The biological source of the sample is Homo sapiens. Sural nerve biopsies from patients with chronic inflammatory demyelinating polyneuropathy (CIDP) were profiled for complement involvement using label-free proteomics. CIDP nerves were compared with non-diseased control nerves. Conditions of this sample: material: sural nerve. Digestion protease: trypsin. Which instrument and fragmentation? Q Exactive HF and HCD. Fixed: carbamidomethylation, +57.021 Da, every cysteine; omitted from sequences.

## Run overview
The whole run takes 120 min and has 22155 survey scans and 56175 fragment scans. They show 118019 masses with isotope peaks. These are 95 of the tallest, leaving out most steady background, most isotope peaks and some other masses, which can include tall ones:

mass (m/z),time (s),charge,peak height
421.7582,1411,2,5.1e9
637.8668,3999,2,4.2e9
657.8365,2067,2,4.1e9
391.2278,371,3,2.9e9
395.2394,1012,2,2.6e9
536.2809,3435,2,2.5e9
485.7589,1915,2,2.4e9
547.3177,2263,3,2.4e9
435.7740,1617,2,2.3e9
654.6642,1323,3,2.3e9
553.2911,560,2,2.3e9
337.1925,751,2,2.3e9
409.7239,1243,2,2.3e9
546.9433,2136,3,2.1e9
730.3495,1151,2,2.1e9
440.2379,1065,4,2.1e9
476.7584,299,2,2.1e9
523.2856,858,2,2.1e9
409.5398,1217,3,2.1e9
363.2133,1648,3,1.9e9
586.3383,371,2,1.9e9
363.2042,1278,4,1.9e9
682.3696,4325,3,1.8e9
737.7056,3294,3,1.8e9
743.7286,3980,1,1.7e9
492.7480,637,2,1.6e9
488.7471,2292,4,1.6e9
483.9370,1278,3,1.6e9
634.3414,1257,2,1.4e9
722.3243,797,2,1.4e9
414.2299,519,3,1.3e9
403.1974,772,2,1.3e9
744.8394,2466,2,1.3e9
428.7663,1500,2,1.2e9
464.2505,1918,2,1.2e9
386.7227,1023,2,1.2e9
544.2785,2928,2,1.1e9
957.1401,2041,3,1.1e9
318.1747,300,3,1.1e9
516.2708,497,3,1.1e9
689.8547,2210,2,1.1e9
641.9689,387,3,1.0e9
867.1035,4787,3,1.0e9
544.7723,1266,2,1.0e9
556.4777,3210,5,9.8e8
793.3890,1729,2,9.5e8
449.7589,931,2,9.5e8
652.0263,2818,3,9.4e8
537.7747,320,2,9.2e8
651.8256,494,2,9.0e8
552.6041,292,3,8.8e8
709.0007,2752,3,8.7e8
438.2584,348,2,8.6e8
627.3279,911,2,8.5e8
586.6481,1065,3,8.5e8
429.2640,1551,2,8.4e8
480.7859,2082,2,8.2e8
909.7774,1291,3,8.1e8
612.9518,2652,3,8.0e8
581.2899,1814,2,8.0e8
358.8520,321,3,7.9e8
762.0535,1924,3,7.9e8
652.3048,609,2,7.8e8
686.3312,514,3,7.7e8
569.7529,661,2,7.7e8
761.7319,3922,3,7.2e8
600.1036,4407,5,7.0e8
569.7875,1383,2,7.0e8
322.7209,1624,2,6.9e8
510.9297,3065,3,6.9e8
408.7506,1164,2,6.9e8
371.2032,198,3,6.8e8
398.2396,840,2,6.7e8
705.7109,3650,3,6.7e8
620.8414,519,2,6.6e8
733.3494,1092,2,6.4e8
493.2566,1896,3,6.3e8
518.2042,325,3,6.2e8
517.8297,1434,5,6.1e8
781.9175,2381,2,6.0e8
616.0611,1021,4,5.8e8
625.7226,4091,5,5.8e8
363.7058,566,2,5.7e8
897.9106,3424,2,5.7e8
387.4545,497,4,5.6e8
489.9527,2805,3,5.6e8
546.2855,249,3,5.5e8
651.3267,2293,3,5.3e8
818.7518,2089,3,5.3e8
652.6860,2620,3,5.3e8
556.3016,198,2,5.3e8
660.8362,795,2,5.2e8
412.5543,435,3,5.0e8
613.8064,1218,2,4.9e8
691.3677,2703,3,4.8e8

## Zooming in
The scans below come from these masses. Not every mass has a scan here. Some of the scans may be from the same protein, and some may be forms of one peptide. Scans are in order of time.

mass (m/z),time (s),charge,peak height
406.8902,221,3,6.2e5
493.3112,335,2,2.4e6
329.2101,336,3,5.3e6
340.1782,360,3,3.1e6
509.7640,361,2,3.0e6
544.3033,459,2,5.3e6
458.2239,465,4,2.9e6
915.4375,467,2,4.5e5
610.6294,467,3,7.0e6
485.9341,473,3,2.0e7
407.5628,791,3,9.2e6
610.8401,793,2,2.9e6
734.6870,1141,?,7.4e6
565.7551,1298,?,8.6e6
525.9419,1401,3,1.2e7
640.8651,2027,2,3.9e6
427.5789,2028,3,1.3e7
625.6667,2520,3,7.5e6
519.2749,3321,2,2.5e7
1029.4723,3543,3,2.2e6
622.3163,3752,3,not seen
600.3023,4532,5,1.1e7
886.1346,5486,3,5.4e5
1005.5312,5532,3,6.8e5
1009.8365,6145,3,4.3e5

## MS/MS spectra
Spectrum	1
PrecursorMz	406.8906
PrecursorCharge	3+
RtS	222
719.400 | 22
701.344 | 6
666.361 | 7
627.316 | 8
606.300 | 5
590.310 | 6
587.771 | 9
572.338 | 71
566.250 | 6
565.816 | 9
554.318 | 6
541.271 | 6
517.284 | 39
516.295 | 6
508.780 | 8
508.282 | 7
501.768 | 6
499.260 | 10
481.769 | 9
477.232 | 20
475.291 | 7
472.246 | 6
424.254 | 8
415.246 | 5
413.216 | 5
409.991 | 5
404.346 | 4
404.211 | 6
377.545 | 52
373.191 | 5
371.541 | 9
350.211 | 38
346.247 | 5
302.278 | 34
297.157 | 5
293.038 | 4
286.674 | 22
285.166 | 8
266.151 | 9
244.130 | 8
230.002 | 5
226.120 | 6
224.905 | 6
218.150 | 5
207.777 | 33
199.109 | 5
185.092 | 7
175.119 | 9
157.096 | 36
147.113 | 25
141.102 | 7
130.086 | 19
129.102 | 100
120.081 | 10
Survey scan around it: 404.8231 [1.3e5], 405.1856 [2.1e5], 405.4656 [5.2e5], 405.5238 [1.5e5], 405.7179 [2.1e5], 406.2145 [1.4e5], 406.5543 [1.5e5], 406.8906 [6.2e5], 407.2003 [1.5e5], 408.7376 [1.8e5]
Putative peptide: SPADKFPEKAK via the M+1 peak (prob. 0.99)
From: Neurofilament heavy polypeptide (NEFH, P12036)
Fragment annotation: 147.113 [y1], 218.150 [y2], 346.247 [y3], 475.291 [y4], 572.338 [y5], 286.674 [y5 2+], 719.400 [y6], 424.254 [y7 2+], 481.769 [y8 2+], 517.284 [y9 2+], 565.816 [y10 2+], 377.545 [y10 3+], 185.092 [b2], 499.260 [b5], 129.102 [y1-H2O], 130.086 [y1-NH3], 415.246 [y7-H2O 2+], 508.282 [y9-H2O 2+], 508.780 [y9-NH3 2+], 157.096 [a2], 244.130 [int. DK], 120.081 [imm(F)]

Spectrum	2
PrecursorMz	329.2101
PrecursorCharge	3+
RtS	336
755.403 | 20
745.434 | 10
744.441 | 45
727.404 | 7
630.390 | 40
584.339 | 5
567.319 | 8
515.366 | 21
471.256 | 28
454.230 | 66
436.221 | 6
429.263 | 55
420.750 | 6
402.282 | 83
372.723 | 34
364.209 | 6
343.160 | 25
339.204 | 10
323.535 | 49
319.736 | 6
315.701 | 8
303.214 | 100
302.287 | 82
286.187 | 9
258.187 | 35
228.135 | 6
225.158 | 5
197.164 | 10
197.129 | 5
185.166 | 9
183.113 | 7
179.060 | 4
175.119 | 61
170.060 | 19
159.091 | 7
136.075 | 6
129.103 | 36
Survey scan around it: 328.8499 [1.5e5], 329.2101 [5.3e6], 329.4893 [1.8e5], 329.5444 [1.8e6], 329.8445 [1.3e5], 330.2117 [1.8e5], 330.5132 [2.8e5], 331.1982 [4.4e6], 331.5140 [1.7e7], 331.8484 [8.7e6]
Putative peptide: KLNDLVKR (prob. 0.99)
From: EH domain-containing protein 2 (EHD2, Q9NZN4)
Fragment annotation: 175.119 [y1], 303.214 [y2], 402.282 [y3], 515.366 [y4], 258.187 [y4 2+], 630.390 [y5], 315.701 [y5 2+], 744.441 [y6], 372.723 [y6 2+], 429.263 [y7 2+], 471.256 [b4], 584.339 [b5], 286.187 [y2-NH3], 727.404 [y6-NH3], 364.209 [y6-NH3 2+], 420.750 [y7-NH3 2+], 225.158 [b2-NH3], 339.204 [b3-NH3], 454.230 [b4-NH3], 567.319 [b5-NH3], 323.535 [prec-NH3 3+], 228.135 [int. LN], 343.160 [int. LND]

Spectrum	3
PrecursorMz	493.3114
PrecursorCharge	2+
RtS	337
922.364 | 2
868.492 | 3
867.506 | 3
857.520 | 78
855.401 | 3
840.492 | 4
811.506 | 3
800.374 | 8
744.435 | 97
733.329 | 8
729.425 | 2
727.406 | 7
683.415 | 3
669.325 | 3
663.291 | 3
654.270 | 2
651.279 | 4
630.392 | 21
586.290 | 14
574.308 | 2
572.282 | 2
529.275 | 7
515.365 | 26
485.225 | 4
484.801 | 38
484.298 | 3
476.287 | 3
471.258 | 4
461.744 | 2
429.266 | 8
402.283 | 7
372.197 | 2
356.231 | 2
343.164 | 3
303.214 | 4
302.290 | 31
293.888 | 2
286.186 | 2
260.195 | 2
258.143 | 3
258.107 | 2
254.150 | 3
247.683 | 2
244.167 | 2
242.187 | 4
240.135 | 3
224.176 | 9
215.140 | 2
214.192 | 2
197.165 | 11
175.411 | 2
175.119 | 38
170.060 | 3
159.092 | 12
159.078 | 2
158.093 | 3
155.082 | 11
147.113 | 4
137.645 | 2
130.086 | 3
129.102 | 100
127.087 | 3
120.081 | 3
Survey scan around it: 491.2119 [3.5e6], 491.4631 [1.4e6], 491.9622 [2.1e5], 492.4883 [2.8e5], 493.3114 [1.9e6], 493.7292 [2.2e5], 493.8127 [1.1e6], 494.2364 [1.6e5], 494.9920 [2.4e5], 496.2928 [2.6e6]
Same neutral mass as scan 2, in a different charge state and at about the same time. Shared peaks include scan 2's b4, y1, y2, y3, y4, y5, y6 and y7 2+.
Putative peptide: KLNDLVKR (prob. 0.99)
From: EH domain-containing protein 2 (EHD2, Q9NZN4)
Fragment annotation: 175.119 [y1], 303.214 [y2], 402.283 [y3], 515.365 [y4], 630.392 [y5], 744.435 [y6], 857.520 [y7], 429.266 [y7 2+], 242.187 [b2], 356.231 [b3], 471.258 [b4], 683.415 [b6], 811.506 [b7], 158.093 [y1-NH3], 286.186 [y2-NH3], 727.406 [y6-NH3], 840.492 [y7-NH3], 224.176 [b2-H2O], 214.192 [a2], 484.801 [prec-NH3 2+], 343.164 [int. LND]

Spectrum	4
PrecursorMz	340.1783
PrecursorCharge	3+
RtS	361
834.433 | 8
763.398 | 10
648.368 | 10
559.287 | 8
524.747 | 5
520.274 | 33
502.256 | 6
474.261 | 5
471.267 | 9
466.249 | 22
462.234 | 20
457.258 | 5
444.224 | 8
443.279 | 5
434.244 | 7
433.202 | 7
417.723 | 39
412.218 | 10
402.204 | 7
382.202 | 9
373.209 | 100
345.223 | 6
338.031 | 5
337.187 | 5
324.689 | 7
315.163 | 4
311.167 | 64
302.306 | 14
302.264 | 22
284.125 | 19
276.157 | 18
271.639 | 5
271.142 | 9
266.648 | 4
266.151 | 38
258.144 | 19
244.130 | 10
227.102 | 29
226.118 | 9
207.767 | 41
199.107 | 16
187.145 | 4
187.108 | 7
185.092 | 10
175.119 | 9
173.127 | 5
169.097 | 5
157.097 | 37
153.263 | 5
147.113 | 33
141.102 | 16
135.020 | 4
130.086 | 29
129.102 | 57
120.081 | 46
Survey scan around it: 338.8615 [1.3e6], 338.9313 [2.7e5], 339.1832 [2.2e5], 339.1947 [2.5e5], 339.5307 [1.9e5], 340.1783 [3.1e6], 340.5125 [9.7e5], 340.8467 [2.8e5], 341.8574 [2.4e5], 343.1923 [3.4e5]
Putative peptide: SPADKFPEK (prob. 0.99)
From: Neurofilament heavy polypeptide (NEFH, P12036)
Fragment annotation: 147.113 [y1], 276.157 [y2], 373.209 [y3], 187.108 [y3 2+], 520.274 [y4], 648.368 [y5], 324.689 [y5 2+], 763.398 [y6], 382.202 [y6 2+], 834.433 [y7], 417.723 [y7 2+], 466.249 [y8 2+], 311.167 [y8 3+], 185.092 [b2], 129.102 [y1-H2O], 130.086 [y1-NH3], 258.144 [y2-H2O], 157.097 [a2], 141.102 [int. PA-CO], 169.097 [int. PA], 199.107 [int. PE-CO], 227.102 [int. PE], 244.130 [int. DK], 284.125 [int. PAD], 412.218 [int. PADK], 462.234 [int. ADKF], 559.287 [int. PADKF], 120.081 [imm(F)]

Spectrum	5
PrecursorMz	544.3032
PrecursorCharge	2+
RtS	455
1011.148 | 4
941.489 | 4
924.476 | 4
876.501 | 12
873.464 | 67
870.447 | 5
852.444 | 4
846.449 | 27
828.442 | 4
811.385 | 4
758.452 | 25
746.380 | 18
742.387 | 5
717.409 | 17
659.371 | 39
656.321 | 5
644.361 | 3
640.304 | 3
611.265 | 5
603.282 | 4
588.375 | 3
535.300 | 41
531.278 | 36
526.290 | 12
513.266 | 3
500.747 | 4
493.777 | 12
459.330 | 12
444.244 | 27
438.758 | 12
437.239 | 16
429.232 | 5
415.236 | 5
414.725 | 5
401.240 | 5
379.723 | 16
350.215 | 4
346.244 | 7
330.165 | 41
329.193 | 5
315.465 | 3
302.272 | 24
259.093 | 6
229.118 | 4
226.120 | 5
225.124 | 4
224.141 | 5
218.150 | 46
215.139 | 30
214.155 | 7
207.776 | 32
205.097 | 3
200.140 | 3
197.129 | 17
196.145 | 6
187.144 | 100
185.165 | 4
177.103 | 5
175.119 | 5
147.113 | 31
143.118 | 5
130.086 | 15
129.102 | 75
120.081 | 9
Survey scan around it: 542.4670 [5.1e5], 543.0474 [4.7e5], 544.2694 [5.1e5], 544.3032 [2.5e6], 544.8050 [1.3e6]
Putative peptide: TLDVKSPEAK (prob. 0.99)
From: Neurofilament heavy polypeptide (NEFH, P12036)
Fragment annotation: 147.113 [y1], 218.150 [y2], 444.244 [y4], 531.278 [y5], 659.371 [y6], 379.723 [y7 2+], 873.464 [y8], 437.239 [y8 2+], 493.777 [y9 2+], 215.139 [b2], 330.165 [b3], 429.232 [b4], 644.361 [b6], 870.447 [b8], 941.489 [b9], 129.102 [y1-H2O], 130.086 [y1-NH3], 200.140 [y2-H2O], 513.266 [y5-H2O], 197.129 [b2-H2O], 852.444 [b8-H2O], 924.476 [b9-NH3], 187.144 [a2], 401.240 [a4], 535.300 [prec-H2O 2+], 229.118 [int. LD]

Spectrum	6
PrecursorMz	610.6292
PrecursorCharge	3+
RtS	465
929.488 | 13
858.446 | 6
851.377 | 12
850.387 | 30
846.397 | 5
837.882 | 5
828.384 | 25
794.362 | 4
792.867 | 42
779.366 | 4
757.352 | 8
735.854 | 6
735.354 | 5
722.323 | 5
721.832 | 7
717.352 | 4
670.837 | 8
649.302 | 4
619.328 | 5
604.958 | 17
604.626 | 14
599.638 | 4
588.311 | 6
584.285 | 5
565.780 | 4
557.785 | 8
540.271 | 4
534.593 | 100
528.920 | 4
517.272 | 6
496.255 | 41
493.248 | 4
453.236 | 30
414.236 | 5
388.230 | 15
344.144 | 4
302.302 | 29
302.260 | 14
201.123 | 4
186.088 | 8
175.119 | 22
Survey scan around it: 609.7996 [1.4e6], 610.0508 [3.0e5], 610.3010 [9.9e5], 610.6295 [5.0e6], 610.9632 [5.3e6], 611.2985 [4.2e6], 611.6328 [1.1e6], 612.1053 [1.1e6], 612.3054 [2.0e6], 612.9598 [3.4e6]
Putative peptide: LDDEARQREEAEAAAR (prob. 0.99)
From: Neurofilament heavy polypeptide (NEFH, P12036)
Fragment annotation: 175.119 [y1], 388.230 [y4], 517.272 [y5], 588.311 [y6], 717.352 [y7], 846.397 [y8], 565.780 [y10 2+], 534.593 [y14 3+], 344.144 [b3], 828.384 [b7], 721.832 [b12 2+], 757.352 [b13 2+], 792.867 [b14 2+], 670.837 [y12-NH3 2+], 735.354 [y13-NH3 2+], 850.387 [y15-NH3 2+], 201.123 [a2], 604.626 [prec-H2O 3+], 604.958 [prec-NH3 3+], 735.854 [y13-NH3 2+ iso1]

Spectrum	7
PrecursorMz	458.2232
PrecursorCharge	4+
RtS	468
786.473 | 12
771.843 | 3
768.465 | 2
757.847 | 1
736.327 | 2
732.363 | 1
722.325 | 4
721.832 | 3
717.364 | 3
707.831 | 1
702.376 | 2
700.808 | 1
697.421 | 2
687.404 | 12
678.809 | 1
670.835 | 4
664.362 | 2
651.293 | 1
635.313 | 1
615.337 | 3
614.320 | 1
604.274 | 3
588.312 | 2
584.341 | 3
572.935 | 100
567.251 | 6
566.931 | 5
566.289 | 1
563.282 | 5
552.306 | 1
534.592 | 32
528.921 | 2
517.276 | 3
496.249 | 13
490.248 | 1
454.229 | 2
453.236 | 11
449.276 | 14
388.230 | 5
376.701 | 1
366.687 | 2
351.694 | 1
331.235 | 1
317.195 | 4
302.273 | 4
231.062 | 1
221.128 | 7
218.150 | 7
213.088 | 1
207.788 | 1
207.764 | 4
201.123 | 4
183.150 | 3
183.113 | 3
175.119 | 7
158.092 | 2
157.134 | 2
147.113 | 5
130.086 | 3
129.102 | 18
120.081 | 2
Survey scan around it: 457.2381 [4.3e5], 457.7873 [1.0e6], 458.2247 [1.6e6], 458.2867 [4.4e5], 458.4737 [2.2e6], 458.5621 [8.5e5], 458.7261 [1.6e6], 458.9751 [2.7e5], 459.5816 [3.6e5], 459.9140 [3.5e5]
The same neutral mass as scan 6, in a different charge state and at about the same time. Shared peaks include that scan's b12 2+, y1, y4, y5, y6, y7 and y14 3+.
Putative peptide: LDDEARQREEAEAAAR (prob. 0.99)
From: Neurofilament heavy polypeptide (NEFH, P12036)
Fragment annotation: 175.119 [y1], 317.195 [y3], 388.230 [y4], 517.276 [y5], 588.312 [y6], 717.364 [y7], 453.236 [y12 3+], 496.249 [y13 3+], 534.592 [y14 3+], 572.935 [y15 3+], 721.832 [b12 2+], 528.921 [b14 3+], 158.092 [y1-NH3], 635.313 [y11-NH3 2+], 670.835 [y12-NH3 2+], 201.123 [a2], 231.062 [int. DD]
Likely co-fragmented peptide: KVENLIAK (2+, m/z 457.79): 147.113 [y1], 218.150 [y2], 331.235 [y3], 584.341 [b5], 687.404 [y6], 697.421 [b6], 768.465 [b7], 786.473 [y7]

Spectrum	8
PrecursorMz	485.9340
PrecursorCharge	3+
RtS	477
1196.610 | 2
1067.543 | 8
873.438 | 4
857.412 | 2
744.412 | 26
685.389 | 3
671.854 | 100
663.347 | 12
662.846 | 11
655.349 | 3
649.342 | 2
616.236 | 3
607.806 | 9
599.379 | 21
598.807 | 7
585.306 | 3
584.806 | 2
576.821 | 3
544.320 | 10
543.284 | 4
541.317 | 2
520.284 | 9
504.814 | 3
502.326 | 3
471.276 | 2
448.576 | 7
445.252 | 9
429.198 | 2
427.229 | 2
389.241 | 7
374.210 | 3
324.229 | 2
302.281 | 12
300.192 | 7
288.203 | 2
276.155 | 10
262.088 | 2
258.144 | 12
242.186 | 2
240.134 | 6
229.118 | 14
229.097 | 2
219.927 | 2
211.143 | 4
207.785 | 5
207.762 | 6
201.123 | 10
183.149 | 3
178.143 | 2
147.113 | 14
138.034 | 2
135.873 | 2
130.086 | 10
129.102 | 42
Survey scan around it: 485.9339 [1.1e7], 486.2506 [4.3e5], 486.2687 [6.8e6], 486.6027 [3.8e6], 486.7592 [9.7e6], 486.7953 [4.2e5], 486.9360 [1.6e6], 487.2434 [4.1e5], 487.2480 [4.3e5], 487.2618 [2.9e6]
Putative peptide: LSKSTAPGHTSQ[Deamidated]LK (prob. 0.25)
From: TPR and ankyrin repeat-containing protein 1 (TRANK1, O15050), if the peptide is right
Fragment annotation: 147.113 [y1], 389.241 [y3], 671.854 [y13 2+], 201.123 [b2], 685.389 [b7], 1067.543 [b11], 1196.610 [b12], 598.807 [b12 2+], 655.349 [b13 2+], 129.102 [y1-H2O], 130.086 [y1-NH3], 242.186 [y2-H2O], 662.846 [y13-H2O 2+], 663.347 [y13-NH3 2+]

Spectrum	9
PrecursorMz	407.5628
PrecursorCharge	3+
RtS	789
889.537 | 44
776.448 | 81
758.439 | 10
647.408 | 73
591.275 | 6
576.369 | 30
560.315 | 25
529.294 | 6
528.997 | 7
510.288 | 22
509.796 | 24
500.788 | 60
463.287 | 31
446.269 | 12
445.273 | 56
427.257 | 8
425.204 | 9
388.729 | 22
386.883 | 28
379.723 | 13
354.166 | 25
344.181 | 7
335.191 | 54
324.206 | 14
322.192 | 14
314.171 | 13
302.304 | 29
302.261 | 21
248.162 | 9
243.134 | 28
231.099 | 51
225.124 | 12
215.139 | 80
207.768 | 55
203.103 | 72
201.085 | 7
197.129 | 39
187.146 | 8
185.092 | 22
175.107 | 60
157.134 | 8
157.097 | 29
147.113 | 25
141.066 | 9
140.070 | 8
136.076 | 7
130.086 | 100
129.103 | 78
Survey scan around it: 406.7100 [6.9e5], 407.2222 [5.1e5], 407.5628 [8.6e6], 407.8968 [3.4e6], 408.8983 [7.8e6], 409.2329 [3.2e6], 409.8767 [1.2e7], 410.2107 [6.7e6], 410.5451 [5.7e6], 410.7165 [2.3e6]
Putative peptide: TTELEALKSTK (prob. 0.99)
From: Neurofilament heavy polypeptide (NEFH, P12036)
Fragment annotation: 147.113 [y1], 248.162 [y2], 335.191 [y3], 463.287 [y4], 576.369 [y5], 647.408 [y6], 324.206 [y6 2+], 776.448 [y7], 388.729 [y7 2+], 889.537 [y8], 445.273 [y8 2+], 509.796 [y9 2+], 560.315 [y10 2+], 203.103 [b2], 129.103 [y1-H2O], 130.086 [y1-NH3], 446.269 [y4-NH3], 758.439 [y7-H2O], 379.723 [y7-H2O 2+], 500.788 [y9-H2O 2+], 185.092 [b2-H2O], 175.107 [a2], 201.085 [int. EA], 215.139 [int. EL-CO], 225.124 [int. EL-H2O], 231.099 [int. TE], 243.134 [int. EL], 314.171 [int. LEA], 344.181 [int. TEL], 427.257 [int. LEAL]

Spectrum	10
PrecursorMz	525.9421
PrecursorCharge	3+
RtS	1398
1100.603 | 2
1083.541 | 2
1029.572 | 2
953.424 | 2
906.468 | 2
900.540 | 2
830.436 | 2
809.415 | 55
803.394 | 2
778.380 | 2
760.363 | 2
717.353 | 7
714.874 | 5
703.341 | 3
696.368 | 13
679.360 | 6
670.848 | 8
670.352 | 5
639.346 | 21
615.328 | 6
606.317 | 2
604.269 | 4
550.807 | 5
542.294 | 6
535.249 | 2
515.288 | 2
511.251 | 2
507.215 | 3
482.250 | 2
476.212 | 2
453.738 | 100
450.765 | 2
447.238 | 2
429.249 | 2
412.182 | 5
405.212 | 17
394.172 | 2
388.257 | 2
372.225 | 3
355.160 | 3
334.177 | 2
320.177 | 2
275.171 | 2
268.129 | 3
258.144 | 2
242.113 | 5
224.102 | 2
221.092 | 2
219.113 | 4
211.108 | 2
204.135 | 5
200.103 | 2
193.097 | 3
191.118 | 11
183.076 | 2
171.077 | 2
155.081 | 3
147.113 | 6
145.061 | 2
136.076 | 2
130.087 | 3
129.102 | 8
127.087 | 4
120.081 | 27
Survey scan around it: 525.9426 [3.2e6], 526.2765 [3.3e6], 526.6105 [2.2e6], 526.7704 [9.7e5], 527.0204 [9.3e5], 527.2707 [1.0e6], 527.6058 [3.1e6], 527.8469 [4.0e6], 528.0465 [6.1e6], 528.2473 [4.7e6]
Putative peptide: FAQEAEAARVDLQK (prob. 0.99)
From: Neurofilament heavy polypeptide (NEFH, P12036)
Fragment annotation: 147.113 [y1], 275.171 [y2], 388.257 [y3], 900.540 [y8], 450.765 [y8 2+], 1029.572 [y9], 515.288 [y9 2+], 1100.603 [y10], 550.807 [y10 2+], 615.328 [y11 2+], 679.360 [y12 2+], 714.874 [y13 2+], 219.113 [b2], 476.212 [b4], 129.102 [y1-H2O], 130.087 [y1-NH3], 258.144 [y2-NH3], 542.294 [y10-NH3 2+], 606.317 [y11-H2O 2+], 670.352 [y12-H2O 2+], 670.848 [y12-NH3 2+], 191.118 [a2], 120.081 [imm(F)]
Likely co-fragmented peptide: GYILQEDGR (2+, m/z 525.76): 221.092 [b2], 334.177 [b3], 604.269 [y5], 717.353 [y6], 830.436 [y7]

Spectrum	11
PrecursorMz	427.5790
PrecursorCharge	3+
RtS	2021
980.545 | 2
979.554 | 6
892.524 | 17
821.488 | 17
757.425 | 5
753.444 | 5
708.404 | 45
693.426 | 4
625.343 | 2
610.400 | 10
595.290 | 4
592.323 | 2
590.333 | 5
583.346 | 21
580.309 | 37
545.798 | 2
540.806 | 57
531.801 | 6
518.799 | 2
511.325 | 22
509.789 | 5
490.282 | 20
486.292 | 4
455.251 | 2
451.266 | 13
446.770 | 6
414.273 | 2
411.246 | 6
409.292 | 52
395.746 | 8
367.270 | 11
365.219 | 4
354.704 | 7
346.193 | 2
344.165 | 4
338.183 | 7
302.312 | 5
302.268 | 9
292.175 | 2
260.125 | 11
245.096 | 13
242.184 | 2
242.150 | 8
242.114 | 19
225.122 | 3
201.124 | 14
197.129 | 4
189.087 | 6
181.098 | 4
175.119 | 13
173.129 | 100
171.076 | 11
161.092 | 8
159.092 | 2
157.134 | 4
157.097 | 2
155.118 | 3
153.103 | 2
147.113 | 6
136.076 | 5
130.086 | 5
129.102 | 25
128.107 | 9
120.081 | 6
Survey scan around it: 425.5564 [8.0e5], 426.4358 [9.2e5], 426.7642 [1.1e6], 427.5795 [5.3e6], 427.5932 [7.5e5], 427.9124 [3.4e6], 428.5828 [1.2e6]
Putative peptide: TVTSALKELYR (prob. 0.99)
From: EH domain-containing protein 2 (EHD2, Q9NZN4)
Fragment annotation: 175.119 [y1], 338.183 [y2], 451.266 [y3], 580.309 [y4], 708.404 [y5], 354.704 [y5 2+], 821.488 [y6], 411.246 [y6 2+], 892.524 [y7], 446.770 [y7 2+], 979.554 [y8], 490.282 [y8 2+], 540.806 [y9 2+], 201.124 [b2], 346.193 [y5-NH3 2+], 531.801 [y9-H2O 2+], 173.129 [a2], 161.092 [int. TS-CO], 171.076 [int. TS-H2O], 189.087 [int. TS], 242.114 [int. TSA-H2O], 242.184 [int. LK], 260.125 [int. TSA], 136.076 [imm(Y)]

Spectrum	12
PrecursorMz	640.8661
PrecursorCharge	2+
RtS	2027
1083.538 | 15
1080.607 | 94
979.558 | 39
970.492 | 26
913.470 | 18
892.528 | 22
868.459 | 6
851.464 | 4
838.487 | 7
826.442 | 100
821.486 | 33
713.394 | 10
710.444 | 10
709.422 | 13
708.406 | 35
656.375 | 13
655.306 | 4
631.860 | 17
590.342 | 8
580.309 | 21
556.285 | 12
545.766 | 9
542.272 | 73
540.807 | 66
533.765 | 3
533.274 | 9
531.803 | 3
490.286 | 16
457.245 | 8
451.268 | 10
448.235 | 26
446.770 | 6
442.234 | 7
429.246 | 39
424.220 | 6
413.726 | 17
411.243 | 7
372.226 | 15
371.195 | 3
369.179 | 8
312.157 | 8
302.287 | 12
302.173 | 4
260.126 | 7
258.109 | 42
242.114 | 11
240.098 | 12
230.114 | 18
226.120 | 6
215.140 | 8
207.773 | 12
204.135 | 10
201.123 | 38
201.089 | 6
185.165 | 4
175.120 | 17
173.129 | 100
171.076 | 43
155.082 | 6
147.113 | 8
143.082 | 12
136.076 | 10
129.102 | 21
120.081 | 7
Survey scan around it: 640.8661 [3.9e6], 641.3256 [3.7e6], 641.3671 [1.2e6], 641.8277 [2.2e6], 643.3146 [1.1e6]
Same neutral mass as scan 11, in a different charge state and at about the same time. The peaks in common include scan 11's y5, y6, y6 2+, y7, y7 2+, y8, y8 2+ and y9 2+.
Putative peptide: TVTSALKELYR (prob. 0.99)
From: EH domain-containing protein 2 (EHD2, Q9NZN4)
Fragment annotation: 175.120 [y1], 451.268 [y3], 580.309 [y4], 708.406 [y5], 821.486 [y6], 411.243 [y6 2+], 892.528 [y7], 446.770 [y7 2+], 979.558 [y8], 490.286 [y8 2+], 1080.607 [y9], 540.807 [y9 2+], 590.342 [y10 2+], 201.123 [b2], 302.173 [b3], 531.803 [y9-H2O 2+], 371.195 [b4-H2O], 442.234 [b5-H2O], 173.129 [a2], 631.860 [prec-H2O 2+], 242.114 [int. TSA-H2O], 260.126 [int. TSA], 136.076 [imm(Y)]

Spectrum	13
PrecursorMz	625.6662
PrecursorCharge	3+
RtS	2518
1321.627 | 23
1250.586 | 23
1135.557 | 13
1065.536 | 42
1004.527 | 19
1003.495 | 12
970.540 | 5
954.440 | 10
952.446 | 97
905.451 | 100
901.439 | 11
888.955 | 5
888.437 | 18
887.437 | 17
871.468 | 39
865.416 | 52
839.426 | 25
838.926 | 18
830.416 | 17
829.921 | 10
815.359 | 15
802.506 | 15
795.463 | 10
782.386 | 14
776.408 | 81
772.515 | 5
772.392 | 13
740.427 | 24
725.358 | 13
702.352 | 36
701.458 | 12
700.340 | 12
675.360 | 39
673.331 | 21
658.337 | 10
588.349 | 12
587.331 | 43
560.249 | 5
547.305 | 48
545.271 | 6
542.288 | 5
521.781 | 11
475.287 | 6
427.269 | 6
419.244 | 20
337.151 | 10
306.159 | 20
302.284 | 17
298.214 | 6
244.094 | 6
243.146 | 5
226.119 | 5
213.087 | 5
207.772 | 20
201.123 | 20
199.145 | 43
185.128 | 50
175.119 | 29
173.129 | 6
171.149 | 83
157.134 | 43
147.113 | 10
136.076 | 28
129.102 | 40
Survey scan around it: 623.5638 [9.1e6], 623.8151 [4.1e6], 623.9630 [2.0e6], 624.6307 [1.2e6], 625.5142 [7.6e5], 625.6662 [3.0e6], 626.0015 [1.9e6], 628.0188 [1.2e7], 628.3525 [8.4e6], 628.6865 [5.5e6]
Putative peptide: VVLNKADMVETQQLMR (prob. 0.99)
From: EH domain-containing protein 2 (EHD2, Q9NZN4)
Fragment annotation: 175.119 [y1], 306.159 [y2], 419.244 [y3], 547.305 [y4], 675.360 [y5], 776.408 [y6], 905.451 [y7], 1004.527 [y8], 1135.557 [y9], 1250.586 [y10], 1321.627 [y11], 725.358 [y12 2+], 782.386 [y13 2+], 838.926 [y14 2+], 199.145 [b2], 740.427 [b7], 871.468 [b8], 970.540 [b9], 658.337 [y5-NH3], 887.437 [y7-H2O], 888.437 [y7-NH3], 829.921 [y14-H2O 2+], 830.416 [y14-NH3 2+], 171.149 [a2], 243.146 [int. NK], 427.269 [int. LNKA], 839.426 [y14 2+ iso1]
Likely co-fragmented peptide: GNRGDSIDQCALIQSIK (3+, m/z 625.65): 147.113 [y1], 475.287 [y4], 700.340 [b7], 701.458 [y6], 815.359 [b8]

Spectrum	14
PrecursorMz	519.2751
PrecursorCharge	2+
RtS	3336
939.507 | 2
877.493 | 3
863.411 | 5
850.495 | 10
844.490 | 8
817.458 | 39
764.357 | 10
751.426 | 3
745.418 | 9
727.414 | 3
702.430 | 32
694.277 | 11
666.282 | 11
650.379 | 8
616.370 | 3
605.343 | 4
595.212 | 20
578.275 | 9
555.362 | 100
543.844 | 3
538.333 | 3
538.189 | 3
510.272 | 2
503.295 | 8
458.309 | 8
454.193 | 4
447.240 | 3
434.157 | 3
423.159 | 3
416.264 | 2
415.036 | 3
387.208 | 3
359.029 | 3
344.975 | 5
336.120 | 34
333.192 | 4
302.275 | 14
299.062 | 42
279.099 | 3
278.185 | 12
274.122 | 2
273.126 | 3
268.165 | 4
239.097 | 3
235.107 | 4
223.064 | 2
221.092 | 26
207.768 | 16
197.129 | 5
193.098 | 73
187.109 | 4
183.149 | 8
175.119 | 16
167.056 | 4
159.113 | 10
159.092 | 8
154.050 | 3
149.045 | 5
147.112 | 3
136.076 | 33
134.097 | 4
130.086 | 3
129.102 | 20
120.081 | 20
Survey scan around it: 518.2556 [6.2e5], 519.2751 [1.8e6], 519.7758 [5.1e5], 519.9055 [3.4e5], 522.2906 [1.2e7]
Putative peptide: GYDFPAVLR (prob. 0.99)
From: EH domain-containing protein 2 (EHD2, Q9NZN4)
Fragment annotation: 175.119 [y1], 458.309 [y4], 555.362 [y5], 278.185 [y5 2+], 702.430 [y6], 817.458 [y7], 221.092 [b2], 336.120 [b3], 538.333 [y5-NH3], 193.098 [a2], 510.272 [prec-H2O 2+], 268.165 [int. PAV], 279.099 [int. YD], 120.081 [imm(F)], 136.076 [imm(Y)]

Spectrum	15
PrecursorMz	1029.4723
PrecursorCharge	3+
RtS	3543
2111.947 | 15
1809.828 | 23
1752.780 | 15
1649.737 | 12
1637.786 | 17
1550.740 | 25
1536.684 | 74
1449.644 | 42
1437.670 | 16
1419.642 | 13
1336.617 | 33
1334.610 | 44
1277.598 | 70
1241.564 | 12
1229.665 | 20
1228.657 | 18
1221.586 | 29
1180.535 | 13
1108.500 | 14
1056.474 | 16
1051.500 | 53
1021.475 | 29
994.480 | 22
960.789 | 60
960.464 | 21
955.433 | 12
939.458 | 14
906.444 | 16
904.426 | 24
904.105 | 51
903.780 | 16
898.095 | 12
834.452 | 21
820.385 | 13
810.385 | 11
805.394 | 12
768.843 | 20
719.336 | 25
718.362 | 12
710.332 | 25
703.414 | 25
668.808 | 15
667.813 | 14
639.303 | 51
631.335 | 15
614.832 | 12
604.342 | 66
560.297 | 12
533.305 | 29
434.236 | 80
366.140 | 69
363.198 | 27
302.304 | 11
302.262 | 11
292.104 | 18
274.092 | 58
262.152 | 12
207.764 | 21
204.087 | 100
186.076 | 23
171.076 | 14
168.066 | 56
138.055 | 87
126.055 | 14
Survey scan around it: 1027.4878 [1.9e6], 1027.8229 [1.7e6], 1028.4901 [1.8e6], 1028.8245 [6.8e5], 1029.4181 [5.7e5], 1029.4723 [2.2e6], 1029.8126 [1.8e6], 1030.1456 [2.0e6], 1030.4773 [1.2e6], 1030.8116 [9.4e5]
Putative peptide: FRGAGAASSTDSLDTLSN[Deamidated]GPEGCMVAVATSR (prob. 0.99)
From: Neurofilament heavy polypeptide (NEFH, P12036)
Fragment annotation: 262.152 [y2], 363.198 [y3], 434.236 [y4], 533.305 [y5], 604.342 [y6], 703.414 [y7], 834.452 [y8], 994.480 [y9], 1051.500 [y10], 1180.535 [y11], 1277.598 [y12], 639.303 [y12 2+], 1334.610 [y13], 667.813 [y13 2+], 1449.644 [y14], 1536.684 [y15], 768.843 [y15 2+], 560.297 [b6], 631.335 [b7], 718.362 [b8], 805.394 [b9], 906.444 [b10], 1021.475 [b11], 1108.500 [b12], 1221.586 [b13], 1336.617 [b14], 668.808 [b14 2+], 1437.670 [b15], 719.336 [b15 2+], 1550.740 [b16], 1637.786 [b17], 1752.780 [b18], 1809.828 [b19], 1419.642 [b15-H2O], 710.332 [b15-H2O 2+], 810.385 [b17-H2O 2+]

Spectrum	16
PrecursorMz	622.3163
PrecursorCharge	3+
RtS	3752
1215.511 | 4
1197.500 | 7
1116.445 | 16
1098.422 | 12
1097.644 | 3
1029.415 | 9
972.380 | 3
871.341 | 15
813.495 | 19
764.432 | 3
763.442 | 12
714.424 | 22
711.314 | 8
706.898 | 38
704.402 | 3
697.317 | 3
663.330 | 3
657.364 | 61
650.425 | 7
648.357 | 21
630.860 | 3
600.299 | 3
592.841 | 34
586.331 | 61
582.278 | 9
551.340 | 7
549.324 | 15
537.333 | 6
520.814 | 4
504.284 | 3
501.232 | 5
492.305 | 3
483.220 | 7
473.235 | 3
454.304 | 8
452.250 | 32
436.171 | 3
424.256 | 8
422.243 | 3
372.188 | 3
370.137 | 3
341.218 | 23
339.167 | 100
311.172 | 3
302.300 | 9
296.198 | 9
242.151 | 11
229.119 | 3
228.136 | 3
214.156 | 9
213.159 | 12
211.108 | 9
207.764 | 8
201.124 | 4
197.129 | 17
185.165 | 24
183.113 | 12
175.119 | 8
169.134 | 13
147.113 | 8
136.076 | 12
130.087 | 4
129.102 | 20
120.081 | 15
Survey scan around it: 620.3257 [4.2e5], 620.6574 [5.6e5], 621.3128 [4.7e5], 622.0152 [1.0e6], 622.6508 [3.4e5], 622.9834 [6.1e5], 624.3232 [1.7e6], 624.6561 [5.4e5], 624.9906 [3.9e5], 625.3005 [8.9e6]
Putative peptide: VLQLPVVSGTCECFQK (prob. 0.99)
From: Perilipin-1 (PLIN1, O60240)
Fragment annotation: 147.113 [y1], 422.243 [y3], 582.278 [y4], 711.314 [y5], 871.341 [y6], 436.171 [y6 2+], 972.380 [y7], 1029.415 [y8], 1116.445 [y9], 1215.511 [y10], 213.159 [b2], 341.218 [b3], 454.304 [b4], 650.425 [b6], 129.102 [y1-H2O], 130.087 [y1-NH3], 1098.422 [y9-H2O], 1197.500 [y10-H2O], 697.317 [y12-H2O 2+], 185.165 [a2], 296.198 [int. PVV], 120.081 [imm(F)]

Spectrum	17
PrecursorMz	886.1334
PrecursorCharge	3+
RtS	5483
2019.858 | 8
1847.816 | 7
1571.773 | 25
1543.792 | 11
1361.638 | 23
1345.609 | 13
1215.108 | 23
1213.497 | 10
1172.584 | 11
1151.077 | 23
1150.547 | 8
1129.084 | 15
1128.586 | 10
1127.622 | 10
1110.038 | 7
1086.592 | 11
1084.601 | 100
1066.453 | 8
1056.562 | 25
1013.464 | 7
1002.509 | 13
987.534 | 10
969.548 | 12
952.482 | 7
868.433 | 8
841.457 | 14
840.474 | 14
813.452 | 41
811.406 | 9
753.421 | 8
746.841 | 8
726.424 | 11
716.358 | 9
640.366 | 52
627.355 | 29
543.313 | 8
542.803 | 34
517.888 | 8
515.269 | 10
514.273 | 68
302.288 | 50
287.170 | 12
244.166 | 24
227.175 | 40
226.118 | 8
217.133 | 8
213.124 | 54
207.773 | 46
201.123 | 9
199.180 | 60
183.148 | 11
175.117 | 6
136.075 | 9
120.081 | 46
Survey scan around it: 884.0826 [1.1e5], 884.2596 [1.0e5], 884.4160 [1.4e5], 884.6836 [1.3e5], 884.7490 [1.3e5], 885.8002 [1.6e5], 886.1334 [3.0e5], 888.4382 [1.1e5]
Putative peptide: LLEGEECRIGFGPIPFSLPEGLPK via the M+1 peak (prob. 0.90)
From: Neurofilament heavy polypeptide (NEFH, P12036)
Fragment annotation: 244.166 [y2], 543.313 [y5], 640.366 [y6], 840.474 [y8], 987.534 [y9], 1084.601 [y10], 542.803 [y10 2+], 1215.108 [y22 2+], 227.175 [b2], 1361.638 [b12], 1571.773 [b14], 969.548 [y9-H2O], 199.180 [a2], 1543.792 [a14], 201.123 [int. SL], 120.081 [imm(F)]

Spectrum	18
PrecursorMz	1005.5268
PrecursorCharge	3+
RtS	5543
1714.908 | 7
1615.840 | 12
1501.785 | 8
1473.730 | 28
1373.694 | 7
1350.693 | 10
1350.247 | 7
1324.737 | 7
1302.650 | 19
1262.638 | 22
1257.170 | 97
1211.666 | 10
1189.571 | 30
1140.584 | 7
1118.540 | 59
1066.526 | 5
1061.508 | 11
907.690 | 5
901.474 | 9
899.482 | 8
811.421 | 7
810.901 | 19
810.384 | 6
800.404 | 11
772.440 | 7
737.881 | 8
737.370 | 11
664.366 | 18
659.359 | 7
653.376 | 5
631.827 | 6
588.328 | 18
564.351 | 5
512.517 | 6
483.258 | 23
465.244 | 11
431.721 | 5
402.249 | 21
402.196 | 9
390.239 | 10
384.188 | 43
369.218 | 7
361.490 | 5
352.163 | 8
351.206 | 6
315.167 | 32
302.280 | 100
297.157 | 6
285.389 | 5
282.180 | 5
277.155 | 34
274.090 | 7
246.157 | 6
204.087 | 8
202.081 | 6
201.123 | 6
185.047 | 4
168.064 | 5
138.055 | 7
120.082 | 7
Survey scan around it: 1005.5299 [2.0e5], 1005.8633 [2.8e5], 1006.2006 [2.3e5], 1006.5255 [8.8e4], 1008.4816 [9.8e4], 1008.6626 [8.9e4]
Putative peptide: NSISVPIASTSDKVLGAALAGCELAWGVAR via the M+1 peak (prob. 0.99)
From: Perilipin-1 (PLIN1, O60240)
Fragment annotation: 246.157 [y2], 402.249 [y4], 588.328 [y5], 659.359 [y6], 772.440 [y7], 901.474 [y8], 1061.508 [y9], 1118.540 [y10], 1189.571 [y11], 1302.650 [y12], 1373.694 [y13], 1501.785 [y15], 1257.170 [y25 2+], 202.081 [b2], 315.167 [b3], 402.196 [b4], 297.157 [b3-H2O], 384.188 [b4-H2O], 483.258 [b5-H2O], 201.123 [int. SI], 282.180 [int. PIA]

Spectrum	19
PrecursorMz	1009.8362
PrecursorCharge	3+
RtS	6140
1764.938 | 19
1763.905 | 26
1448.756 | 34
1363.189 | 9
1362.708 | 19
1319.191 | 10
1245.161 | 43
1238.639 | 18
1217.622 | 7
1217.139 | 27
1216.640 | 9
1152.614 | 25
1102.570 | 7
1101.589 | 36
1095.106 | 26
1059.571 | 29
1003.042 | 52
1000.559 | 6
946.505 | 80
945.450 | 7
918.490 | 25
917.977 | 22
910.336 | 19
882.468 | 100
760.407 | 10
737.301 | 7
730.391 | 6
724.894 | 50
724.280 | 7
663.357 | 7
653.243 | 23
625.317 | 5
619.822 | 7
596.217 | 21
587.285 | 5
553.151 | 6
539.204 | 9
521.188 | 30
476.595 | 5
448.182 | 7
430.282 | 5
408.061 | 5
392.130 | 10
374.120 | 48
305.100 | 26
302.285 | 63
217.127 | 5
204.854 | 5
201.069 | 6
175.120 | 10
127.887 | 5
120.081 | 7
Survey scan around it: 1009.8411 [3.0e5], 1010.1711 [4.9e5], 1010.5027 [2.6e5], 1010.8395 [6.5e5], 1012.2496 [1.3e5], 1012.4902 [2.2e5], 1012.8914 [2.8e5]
Putative peptide: [Acetyl]-MMSFGGADALLGAPFAPLHGGGSLHYALAR (prob. 0.99)
From: Neurofilament heavy polypeptide (NEFH, P12036)
Fragment annotation: 175.120 [y1], 430.282 [y4], 730.391 [y6], 1101.589 [y11], 1238.639 [y12], 619.822 [y12 2+], 1448.756 [y14], 724.894 [y14 2+], 760.407 [y15 2+], 1763.905 [y17], 882.468 [y17 2+], 917.977 [y18 2+], 946.505 [y19 2+], 1003.042 [y20 2+], 1059.571 [y21 2+], 1095.106 [y22 2+], 1152.614 [y23 2+], 1216.640 [y25 2+], 1245.161 [y26 2+], 305.100 [b2], 392.130 [b3], 539.204 [b4], 596.217 [b5], 653.243 [b6], 724.280 [b7], 910.336 [b9], 374.120 [b3-H2O], 521.188 [b4-H2O], 663.357 [int. PFAPLH], 120.081 [imm(F)]

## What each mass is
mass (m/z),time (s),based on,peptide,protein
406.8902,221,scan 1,SPADKFPEKAK via the M+1 peak,NEFH
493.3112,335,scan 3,KLNDLVKR,EHD2
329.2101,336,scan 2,KLNDLVKR,EHD2
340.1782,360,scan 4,SPADKFPEK,NEFH
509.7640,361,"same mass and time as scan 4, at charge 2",SPADKFPEK,NEFH
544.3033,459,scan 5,TLDVKSPEAK,NEFH
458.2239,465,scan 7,LDDEARQREEAEAAAR,NEFH
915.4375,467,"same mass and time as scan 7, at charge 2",LDDEARQREEAEAAAR,NEFH
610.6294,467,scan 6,LDDEARQREEAEAAAR,NEFH
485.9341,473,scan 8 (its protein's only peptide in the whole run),LSKSTAPGHTSQ[Deamidated]LK (only a guess),"TRANK1, if the peptide is right (rests on one peptide)"
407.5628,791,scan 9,TTELEALKSTK,NEFH
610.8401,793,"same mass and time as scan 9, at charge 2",TTELEALKSTK,NEFH
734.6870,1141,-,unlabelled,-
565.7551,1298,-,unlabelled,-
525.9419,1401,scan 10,FAQEAEAARVDLQK,NEFH
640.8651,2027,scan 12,TVTSALKELYR,EHD2
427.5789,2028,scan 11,TVTSALKELYR,EHD2
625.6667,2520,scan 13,VVLNKADMVETQQLMR,EHD2
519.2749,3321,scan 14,GYDFPAVLR,EHD2
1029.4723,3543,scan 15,FRGAGAASSTDSLDTLSN[Deamidated]GPEGCMVAVATSR,NEFH
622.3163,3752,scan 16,VLQLPVVSGTCECFQK,PLIN1
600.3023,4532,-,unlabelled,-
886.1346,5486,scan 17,LLEGEECRIGFGPIPFSLPEGLPK via the M+1 peak,NEFH
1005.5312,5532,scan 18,NSISVPIASTSDKVLGAALAGCELAWGVAR via the M+1 peak,PLIN1
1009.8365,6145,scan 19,[Acetyl]-MMSFGGADALLGAPFAPLHGGGSLHYALAR,NEFH

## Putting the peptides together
- Scans 1, 4, 5, 6, 7, 9, 10, 15, 17 and 19: 9 peptides of Neurofilament heavy polypeptide (NEFH, P12036). These scans cover residues 1-30, 65-95, 185-200, 205-218, 329-339, 405-428, 758-767 and 776-786 of its 1020 residues.
- Scans 2, 3, 11, 12, 13 and 14: 4 peptides of EH domain-containing protein 2 (EHD2, Q9NZN4). These scans cover residues 20-30, 168-176, 216-231 and 293-300 of its 543 residues.
- Scans 16 and 18: 2 peptides of Perilipin-1 (PLIN1, O60240). These scans cover residues 24-39 and 129-158 of its 522 residues.